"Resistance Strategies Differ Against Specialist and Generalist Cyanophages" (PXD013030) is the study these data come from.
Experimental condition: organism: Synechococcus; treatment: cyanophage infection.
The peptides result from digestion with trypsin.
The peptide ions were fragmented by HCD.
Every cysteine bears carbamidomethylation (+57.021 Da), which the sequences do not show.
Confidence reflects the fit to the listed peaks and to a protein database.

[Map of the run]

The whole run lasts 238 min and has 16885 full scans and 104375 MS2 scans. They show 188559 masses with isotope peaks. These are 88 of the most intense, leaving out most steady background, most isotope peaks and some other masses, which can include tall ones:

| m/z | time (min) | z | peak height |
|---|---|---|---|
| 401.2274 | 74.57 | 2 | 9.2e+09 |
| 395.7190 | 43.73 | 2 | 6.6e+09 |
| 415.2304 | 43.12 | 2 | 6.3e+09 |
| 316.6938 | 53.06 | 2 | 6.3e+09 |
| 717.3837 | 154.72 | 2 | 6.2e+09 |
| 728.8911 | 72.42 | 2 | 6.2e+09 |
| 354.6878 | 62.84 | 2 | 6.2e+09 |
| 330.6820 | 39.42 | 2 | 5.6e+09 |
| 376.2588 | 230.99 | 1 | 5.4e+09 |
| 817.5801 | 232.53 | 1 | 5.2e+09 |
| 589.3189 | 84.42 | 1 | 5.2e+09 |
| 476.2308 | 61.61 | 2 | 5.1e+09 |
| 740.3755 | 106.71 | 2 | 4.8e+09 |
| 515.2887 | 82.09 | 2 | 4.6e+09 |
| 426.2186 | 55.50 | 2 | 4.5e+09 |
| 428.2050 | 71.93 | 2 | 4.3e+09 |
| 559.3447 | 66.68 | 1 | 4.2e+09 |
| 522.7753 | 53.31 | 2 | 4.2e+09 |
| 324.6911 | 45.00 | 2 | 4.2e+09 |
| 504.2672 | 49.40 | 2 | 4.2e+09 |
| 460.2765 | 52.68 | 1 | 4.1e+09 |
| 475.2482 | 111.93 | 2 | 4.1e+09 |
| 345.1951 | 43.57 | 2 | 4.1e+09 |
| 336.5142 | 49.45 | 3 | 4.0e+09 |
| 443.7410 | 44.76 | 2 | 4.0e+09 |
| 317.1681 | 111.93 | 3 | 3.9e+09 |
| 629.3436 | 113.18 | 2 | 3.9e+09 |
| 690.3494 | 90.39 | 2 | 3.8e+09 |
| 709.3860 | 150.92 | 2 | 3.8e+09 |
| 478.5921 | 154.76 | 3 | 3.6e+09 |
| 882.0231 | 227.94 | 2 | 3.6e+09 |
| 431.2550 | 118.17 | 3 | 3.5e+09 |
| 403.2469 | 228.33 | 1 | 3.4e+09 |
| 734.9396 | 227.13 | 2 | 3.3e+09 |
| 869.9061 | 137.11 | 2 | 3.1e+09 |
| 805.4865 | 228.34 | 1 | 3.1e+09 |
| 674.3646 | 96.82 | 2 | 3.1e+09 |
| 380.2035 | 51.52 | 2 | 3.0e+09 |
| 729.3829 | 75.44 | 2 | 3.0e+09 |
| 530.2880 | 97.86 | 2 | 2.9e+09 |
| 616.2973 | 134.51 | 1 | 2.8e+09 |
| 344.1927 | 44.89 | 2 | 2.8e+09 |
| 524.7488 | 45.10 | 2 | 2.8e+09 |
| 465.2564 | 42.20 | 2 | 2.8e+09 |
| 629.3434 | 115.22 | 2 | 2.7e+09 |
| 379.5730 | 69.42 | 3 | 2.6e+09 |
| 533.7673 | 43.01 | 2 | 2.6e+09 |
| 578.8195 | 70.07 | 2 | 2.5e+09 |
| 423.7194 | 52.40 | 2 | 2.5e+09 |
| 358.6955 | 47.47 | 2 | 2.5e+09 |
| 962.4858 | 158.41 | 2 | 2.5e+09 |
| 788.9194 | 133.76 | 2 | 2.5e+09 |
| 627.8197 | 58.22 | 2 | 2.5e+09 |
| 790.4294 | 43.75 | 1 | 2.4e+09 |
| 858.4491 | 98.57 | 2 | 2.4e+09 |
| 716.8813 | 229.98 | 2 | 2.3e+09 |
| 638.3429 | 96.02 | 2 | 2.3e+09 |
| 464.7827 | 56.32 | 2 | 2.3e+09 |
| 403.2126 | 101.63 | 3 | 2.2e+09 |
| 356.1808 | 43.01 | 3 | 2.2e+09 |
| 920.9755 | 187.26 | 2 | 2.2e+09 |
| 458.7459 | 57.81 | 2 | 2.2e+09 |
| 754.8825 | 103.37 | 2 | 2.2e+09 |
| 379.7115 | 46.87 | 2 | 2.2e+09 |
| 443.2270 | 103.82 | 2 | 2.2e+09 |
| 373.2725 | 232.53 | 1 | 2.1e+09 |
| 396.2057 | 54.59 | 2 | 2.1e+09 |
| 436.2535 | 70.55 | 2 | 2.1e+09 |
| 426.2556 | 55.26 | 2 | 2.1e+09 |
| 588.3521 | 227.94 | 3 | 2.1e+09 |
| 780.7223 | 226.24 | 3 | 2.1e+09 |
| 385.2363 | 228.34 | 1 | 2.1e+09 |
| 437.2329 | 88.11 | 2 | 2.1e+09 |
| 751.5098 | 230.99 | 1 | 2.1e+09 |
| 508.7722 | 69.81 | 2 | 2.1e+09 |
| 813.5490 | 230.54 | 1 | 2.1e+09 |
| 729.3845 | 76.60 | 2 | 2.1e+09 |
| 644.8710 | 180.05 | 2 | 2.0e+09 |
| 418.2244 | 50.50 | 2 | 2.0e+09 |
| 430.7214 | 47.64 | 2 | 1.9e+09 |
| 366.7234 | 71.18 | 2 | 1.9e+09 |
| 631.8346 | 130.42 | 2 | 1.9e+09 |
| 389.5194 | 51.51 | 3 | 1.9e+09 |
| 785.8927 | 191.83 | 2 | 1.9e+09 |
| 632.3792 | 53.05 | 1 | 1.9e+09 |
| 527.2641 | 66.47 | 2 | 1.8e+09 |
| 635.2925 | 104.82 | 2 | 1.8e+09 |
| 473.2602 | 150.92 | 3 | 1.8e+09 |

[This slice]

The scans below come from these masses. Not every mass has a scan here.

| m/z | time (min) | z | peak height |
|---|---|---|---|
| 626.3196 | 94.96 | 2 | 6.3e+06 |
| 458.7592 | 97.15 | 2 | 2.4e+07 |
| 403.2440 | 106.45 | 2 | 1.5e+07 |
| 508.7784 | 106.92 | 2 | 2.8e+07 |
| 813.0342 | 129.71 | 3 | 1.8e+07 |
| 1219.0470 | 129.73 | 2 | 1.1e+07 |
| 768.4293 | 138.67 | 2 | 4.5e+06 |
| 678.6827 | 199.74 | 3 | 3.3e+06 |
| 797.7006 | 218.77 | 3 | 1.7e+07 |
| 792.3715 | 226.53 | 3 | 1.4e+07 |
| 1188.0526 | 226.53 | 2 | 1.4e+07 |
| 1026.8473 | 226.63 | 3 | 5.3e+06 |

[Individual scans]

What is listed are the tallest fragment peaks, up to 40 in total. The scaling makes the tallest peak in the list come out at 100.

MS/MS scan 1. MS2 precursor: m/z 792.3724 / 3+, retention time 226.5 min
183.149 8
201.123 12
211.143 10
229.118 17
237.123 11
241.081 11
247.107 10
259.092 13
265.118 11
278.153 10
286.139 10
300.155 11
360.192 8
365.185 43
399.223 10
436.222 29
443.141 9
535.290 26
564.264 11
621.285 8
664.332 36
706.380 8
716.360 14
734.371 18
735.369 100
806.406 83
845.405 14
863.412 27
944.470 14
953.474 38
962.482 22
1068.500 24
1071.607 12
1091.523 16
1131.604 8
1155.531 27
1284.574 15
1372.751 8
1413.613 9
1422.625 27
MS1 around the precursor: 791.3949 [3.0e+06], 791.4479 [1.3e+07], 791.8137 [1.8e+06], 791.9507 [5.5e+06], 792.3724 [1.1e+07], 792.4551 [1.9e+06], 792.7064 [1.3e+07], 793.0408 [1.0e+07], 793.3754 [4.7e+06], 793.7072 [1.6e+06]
Interpretation: YTLGEGIEVEESDFAAEVASMK
Confidence in the match: near certain, 99%
Ions assigned:
- 735.369: y7
- 806.406: y8
- 365.185: y3
- 953.474: y9
- 664.332: y6
- 436.222: y4
- 1155.531: y11
- 1422.625: b13
- 863.412: b8
- 535.290: y5
- 1068.500: y10
- 962.482: b9
- 734.371: b7
- 229.118: EV internal
- 1091.523: b10
- 1284.574: y12
- 716.360: b7-H2O
- 845.405: b8-H2O
- 944.470: b9-H2O
- 259.092: EE internal
- 201.123: EV-CO internal
- 300.155: LGE internal
- 241.081: EE-H2O internal
- 237.123: a2
- 564.264: b5
- 265.118: b2
- 399.223: GIEV internal
- 247.107: b2-H2O
- 278.153: y2
- 1413.613: y13
- 706.380: a7
- 360.192: b3-H2O
- 621.285: b6

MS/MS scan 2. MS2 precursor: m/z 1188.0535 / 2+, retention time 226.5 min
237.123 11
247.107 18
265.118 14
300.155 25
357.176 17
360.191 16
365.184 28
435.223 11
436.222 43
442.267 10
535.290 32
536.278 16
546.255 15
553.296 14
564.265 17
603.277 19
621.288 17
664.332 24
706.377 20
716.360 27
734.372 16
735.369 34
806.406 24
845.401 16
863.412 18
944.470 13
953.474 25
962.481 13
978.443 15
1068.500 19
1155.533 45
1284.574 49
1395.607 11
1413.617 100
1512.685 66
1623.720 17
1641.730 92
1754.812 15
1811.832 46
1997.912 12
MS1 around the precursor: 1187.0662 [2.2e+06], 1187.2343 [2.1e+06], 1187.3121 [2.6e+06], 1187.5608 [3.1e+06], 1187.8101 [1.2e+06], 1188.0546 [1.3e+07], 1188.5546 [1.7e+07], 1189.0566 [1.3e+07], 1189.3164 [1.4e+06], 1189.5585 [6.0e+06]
The same neutral mass as scan 1, at another charge and at about the same time. Shared peaks include that scan's y6, y7, y8, y9, y10, y11, y12 and y13.
Interpretation: YTLGEGIEVEESDFAAEVASMK
Confidence in the match: near certain, 99%
Ions assigned:
- 1413.617: y13
- 1641.730: y15
- 1512.685: y14
- 1284.574: y12
- 1811.832: y17
- 1155.533: y11
- 436.222: y4
- 735.369: y7
- 535.290: y5
- 365.184: y3
- 716.360: b7-H2O
- 953.474: y9
- 300.155: LGE internal
- 664.332: y6
- 806.406: y8
- 706.377: a7
- 603.277: b6-H2O
- 1068.500: y10
- 247.107: b2-H2O
- 863.412: b8
- 621.288: b6
- 1623.720: y15-H2O
- 357.176: LGEG internal
- 564.265: b5
- 360.191: b3-H2O
- 734.372: b7
- 845.401: b8-H2O
- 546.255: b5-H2O
- 1754.812: y16
- 265.118: b2
- 962.481: b9
- 944.470: b9-H2O
- 1997.912: y19
- 237.123: a2
- 1395.607: y13-H2O
- 435.223: b4

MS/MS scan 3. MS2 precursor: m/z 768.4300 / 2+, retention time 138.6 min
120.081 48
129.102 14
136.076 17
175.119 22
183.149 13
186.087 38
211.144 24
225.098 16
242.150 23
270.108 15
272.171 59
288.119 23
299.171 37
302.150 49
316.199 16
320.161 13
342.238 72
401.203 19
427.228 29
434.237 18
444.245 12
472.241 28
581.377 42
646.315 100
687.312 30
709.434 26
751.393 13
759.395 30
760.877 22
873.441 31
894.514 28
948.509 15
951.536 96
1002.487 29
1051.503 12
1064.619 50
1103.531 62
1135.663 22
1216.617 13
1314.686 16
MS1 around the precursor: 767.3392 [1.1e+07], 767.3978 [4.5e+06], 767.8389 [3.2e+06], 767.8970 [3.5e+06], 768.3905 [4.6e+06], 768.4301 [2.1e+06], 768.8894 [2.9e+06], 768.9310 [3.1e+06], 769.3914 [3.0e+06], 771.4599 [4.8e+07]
Interpretation: ATDLALGGQGAPLVPR
Confidence in the match: near certain, 99%
Ions assigned:
- 951.536: y10
- 272.171: y2
- 1064.619: y11
- 581.377: y5
- 299.171: ALGG internal
- 472.241: b5
- 894.514: y9
- 709.434: y7
- 288.119: b3
- 242.150: ALG internal
- 175.119: y1
- 1135.663: y12
- 401.203: b4
- 270.108: b3-H2O
- 444.245: a5

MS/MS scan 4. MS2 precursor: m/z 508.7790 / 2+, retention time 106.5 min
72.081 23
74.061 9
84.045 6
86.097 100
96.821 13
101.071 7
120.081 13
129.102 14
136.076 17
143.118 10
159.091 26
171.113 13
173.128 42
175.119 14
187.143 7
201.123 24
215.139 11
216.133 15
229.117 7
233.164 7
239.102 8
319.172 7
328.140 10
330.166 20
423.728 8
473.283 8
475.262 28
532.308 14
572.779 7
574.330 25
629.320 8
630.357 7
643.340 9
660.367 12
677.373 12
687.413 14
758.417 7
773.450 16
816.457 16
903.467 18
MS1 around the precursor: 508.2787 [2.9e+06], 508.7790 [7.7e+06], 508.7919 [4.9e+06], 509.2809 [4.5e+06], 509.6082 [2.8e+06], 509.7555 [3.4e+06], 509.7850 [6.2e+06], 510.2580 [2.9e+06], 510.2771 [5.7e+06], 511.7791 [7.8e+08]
Interpretation: LGWQLQGSK
Confidence in the match: near certain, 99%
Ions assigned:
- 86.097: L/I immonium
- 159.091: W immonium
- 903.467: y8
- 216.133: y2-H2O
- 129.102: y1-H2O
- 532.308: y5
- 171.113: b2
- 660.367: y6
- 143.118: a2
- 643.340: y6-NH3
- 423.728: y7^2+
- 101.071: Q immonium
- 84.045: Q-NH3 immonium
Probable co-eluting peptide: SLEIVGVGSR, 2+, precursor 508.79. Ions: y1 175.119, b2 201.123, y3 319.172, b3 330.166, y5 475.262, y6 574.330, y7 687.413, y8 816.457

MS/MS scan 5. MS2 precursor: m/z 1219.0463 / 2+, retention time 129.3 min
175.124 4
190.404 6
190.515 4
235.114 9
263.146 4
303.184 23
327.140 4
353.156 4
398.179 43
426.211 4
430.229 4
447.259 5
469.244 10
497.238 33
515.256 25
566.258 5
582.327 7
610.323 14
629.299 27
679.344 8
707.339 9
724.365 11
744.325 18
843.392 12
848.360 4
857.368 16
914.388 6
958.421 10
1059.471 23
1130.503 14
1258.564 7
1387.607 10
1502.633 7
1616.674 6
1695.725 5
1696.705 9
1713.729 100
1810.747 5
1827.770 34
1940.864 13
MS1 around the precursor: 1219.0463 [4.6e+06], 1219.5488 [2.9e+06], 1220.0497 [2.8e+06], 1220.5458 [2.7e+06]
Interpretation: AYYVLNPNDEQATDVDNPDQR
Confidence in the match: near certain, 99%
Ions assigned:
- 1713.729: y15
- 1827.770: y16
- 497.238: b4
- 629.299: y5
- 515.256: y4
- 1059.471: y9
- 744.325: y6
- 857.368: y15^2+
- 610.323: b5
- 1130.503: y10
- 1940.864: y17
- 843.392: y7
- 724.365: b6
- 958.421: y8
- 1387.607: y12
- 469.244: a4
- 1696.705: y15-NH3
- 707.339: b6-NH3
- 582.327: a5
- 1502.633: y13
- 1258.564: y11
- 914.388: y16^2+
- 1616.674: y14
- 1695.725: y15-H2O
- 1810.747: y16-NH3
- 848.360: y15-H2O^2+

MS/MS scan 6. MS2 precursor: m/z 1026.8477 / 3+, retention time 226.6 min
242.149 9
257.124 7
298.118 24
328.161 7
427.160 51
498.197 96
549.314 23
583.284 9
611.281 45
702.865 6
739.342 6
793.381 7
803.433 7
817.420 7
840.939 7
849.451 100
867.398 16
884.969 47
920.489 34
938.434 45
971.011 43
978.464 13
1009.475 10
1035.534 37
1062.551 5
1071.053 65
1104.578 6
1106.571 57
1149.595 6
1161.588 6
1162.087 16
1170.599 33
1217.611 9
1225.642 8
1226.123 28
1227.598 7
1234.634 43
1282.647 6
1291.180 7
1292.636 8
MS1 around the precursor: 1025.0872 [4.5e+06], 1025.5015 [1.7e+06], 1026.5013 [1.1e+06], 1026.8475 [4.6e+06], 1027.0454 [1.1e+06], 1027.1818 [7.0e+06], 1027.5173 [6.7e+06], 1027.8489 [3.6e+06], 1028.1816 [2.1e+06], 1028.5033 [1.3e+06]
Interpretation: (pyro)-QWEAIQQAAETAAPPVLLNRDEDFINR
Confidence in the match: near certain, 99%
Ions assigned:
- 849.451: y14^2+
- 498.197: b4
- 1071.053: y19^2+
- 1106.571: y20^2+
- 427.160: b3
- 884.969: y15^2+
- 611.281: b5
- 938.434: b8
- 971.011: y17^2+
- 1234.634: y22^2+
- 1035.534: y18^2+
- 920.489: y16^2+
- 1170.599: y21^2+
- 1226.123: y22-NH3^2+
- 298.118: b2
- 549.314: y4
- 867.398: b7
- 1162.087: y21-NH3^2+
- 1009.475: b9
- 583.284: a5
- 242.149: IQ internal
- 1291.180: y23^2+
- 793.381: y6
- 840.939: y14-NH3^2+
- 257.124: QQ internal
- 328.161: QQA internal
- 739.342: b6
- 702.865: y11^2+
- 1161.588: y21-H2O^2+
- 1282.647: y23-NH3^2+

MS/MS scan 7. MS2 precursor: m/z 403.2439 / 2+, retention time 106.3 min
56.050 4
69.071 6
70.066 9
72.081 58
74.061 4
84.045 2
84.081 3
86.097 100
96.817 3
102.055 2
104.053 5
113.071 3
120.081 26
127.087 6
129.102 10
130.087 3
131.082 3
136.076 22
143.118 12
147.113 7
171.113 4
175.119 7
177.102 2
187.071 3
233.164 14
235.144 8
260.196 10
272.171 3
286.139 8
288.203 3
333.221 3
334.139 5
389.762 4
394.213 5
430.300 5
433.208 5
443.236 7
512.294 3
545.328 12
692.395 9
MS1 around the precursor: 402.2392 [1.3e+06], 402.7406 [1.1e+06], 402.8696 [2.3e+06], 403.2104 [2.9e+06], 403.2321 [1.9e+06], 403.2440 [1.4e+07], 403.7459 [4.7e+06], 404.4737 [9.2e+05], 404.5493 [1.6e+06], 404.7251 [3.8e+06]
Interpretation: IFDAVIK
Confidence in the match: very likely, 90%
Ions assigned:
- 86.097: L/I immonium
- 72.081: V immonium
- 120.081: F immonium
- 233.164: a2
- 545.328: y5
- 143.118: AV-CO internal
- 129.102: y1-H2O
- 260.196: y2
- 692.395: y6
- 286.139: DAV internal
- 147.113: y1
- 334.139: FDA internal
- 430.300: y4
- 433.208: FDAV internal
- 171.113: AV internal
- 130.087: y1-NH3
- 84.081: K-NH3 immonium
- 187.071: DA internal

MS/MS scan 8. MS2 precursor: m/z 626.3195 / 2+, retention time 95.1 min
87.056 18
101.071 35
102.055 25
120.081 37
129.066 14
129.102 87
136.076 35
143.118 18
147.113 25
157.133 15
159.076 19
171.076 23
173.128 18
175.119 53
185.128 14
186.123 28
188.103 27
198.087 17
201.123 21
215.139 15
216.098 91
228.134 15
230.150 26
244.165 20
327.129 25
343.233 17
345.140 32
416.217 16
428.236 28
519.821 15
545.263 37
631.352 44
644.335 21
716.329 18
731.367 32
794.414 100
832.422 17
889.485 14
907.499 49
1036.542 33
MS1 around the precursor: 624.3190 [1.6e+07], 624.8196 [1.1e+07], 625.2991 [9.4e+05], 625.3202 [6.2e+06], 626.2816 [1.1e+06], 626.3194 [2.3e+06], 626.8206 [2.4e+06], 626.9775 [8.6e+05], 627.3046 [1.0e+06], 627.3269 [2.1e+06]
Interpretation: NTEIYSQLQR
Confidence in the match: near certain, 99%
Ions assigned:
- 794.414: y6
- 216.098: b2
- 175.119: y1
- 907.499: y7
- 631.352: y5
- 101.071: Q immonium
- 136.076: Y immonium
- 1036.542: y8
- 345.140: b3
- 188.103: a2
- 327.129: b3-H2O
- 102.055: E immonium
- 87.056: a1
- 198.087: b2-H2O
- 889.485: y7-H2O

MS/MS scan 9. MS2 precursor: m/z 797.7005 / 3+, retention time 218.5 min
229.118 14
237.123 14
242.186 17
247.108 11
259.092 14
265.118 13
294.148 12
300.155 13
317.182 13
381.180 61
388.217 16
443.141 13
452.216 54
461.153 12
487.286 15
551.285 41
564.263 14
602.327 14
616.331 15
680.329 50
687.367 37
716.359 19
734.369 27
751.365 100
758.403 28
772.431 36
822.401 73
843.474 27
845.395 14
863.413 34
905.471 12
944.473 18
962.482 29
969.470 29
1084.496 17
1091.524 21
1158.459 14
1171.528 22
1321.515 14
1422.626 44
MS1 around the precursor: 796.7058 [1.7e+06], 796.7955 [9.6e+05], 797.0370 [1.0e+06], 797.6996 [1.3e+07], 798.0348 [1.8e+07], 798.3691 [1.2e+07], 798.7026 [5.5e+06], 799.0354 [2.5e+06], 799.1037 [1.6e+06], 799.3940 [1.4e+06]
Relative to scan 1, the neutral mass is about 15.98 Da heavier. Shared peaks include that scan's b2, b5, b7, b8, b9, b10 and b13. Moved by the same mass: scan 1's y3 to 381.180, y4 to 452.216, y5 to 551.285, y6 to 680.329, y7 to 751.365.
Interpretation: YTLGEGIEVEESDFAAEVASM(ox)K
Confidence in the match: near certain, 99%
Ions assigned:
- 751.365: y7
- 822.401: y8
- 381.180: y3
- 452.216: y4
- 680.329: y6
- 1422.626: b13
- 551.285: y5
- 687.367: y7-CH4SO
- 863.413: b8
- 962.482: b9
- 969.470: y9
- 758.403: y8-CH4SO
- 734.369: b7
- 1171.528: y11
- 1091.524: b10
- 716.359: b7-H2O
- 944.473: b9-H2O
- 1084.496: y10
- 388.217: y4-CH4SO
- 616.331: y6-CH4SO
- 487.286: y5-CH4SO
- 259.092: EE internal
- 229.118: EV internal
- 237.123: a2
- 564.263: b5
- 845.395: b8-H2O
- 300.155: LGE internal
- 317.182: y3-CH4SO
- 265.118: b2
- 294.148: y2
- 461.153: EESD internal
- 905.471: y9-CH4SO
- 247.108: b2-H2O

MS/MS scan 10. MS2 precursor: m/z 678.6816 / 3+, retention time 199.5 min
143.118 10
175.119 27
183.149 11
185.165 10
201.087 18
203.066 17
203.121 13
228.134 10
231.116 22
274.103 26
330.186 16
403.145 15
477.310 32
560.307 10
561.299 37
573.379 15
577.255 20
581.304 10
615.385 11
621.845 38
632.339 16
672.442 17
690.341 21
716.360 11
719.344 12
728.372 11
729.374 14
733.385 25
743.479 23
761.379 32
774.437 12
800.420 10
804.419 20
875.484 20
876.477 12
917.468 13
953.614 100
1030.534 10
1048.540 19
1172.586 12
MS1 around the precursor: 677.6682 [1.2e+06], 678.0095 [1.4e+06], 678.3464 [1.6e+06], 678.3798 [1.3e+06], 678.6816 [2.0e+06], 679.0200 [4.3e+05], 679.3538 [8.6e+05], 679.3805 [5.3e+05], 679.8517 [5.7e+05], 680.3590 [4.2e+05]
Interpretation: VGRPDWLGSFGVALSDEAR selected as M+2
Confidence in the match: very likely, 90%
Ions assigned:
- 761.379: y7
- 175.119: y1
- 690.341: y6
- 577.255: y5
- 917.468: y9
- 1172.586: b11
Probable co-eluting peptide: VMVVAGALEDPFATAGLSER, 3+, precursor 678.35. Ions: b2 231.116, b3 330.186, y5 561.299, y6 632.339, y7 733.385, y8 804.419, y10 1048.540

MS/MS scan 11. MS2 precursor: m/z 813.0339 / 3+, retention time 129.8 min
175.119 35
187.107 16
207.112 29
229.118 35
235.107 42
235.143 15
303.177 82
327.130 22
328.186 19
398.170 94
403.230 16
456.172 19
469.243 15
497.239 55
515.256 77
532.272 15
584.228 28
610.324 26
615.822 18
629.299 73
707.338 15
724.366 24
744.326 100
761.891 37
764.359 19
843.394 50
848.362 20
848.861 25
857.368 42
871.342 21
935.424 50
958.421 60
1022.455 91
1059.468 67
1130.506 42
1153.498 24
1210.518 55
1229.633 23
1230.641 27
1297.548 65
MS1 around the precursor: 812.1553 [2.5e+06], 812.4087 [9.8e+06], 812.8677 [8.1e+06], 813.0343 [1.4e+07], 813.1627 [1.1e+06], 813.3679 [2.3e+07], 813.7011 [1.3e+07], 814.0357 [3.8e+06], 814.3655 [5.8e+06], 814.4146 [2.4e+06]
The same neutral mass as scan 5, at another charge and at about the same time. Recurring here: that scan's y4, y5, y6, y7, y8, y9, y10 and y15^2+.
Interpretation: AYYVLNPNDEQATDVDNPDQR
Confidence in the match: near certain, 99%
Ions assigned:
- 744.326: y6
- 398.170: b3
- 303.177: y2
- 515.256: y4
- 629.299: y5
- 1059.468: y9
- 958.421: y8
- 497.239: b4
- 843.394: y7
- 857.368: y15^2+
- 1130.506: y10
- 235.107: b2
- 175.119: y1
- 207.112: a2
- 584.228: PNDEQ internal
- 610.324: b5
- 848.861: y15-NH3^2+
- 724.366: b6
- 327.130: PND internal
- 848.362: y15-H2O^2+
- 456.172: PNDE internal
- 469.243: a4
- 707.338: b6-NH3
Probable co-eluting peptide: LDVSGMSGNTMEIDR, 2+, precursor 812.87. Ions: b2 229.118, b3 328.186, y3 403.230, y4 532.272, y6 764.359, y8 935.424, y9 1022.455, y10 1153.498, y11 1210.518, y12 1297.548

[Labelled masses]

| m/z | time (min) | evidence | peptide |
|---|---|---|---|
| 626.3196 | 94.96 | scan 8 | NTEIYSQLQR |
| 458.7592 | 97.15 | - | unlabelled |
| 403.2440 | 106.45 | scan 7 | IFDAVIK |
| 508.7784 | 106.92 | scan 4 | LGWQLQGSK |
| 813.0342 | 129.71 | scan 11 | AYYVLNPNDEQATDVDNPDQR |
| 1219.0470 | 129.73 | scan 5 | AYYVLNPNDEQATDVDNPDQR |
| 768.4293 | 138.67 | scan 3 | ATDLALGGQGAPLVPR |
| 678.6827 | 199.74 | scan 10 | VGRPDWLGSFGVALSDEAR selected as M+2 |
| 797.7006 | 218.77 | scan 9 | YTLGEGIEVEESDFAAEVASM(ox)K |
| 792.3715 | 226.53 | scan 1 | YTLGEGIEVEESDFAAEVASMK |
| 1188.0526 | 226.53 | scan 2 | YTLGEGIEVEESDFAAEVASMK |
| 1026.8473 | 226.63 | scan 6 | (pyro)-QWEAIQQAAETAAPPVLLNRDEDFINR |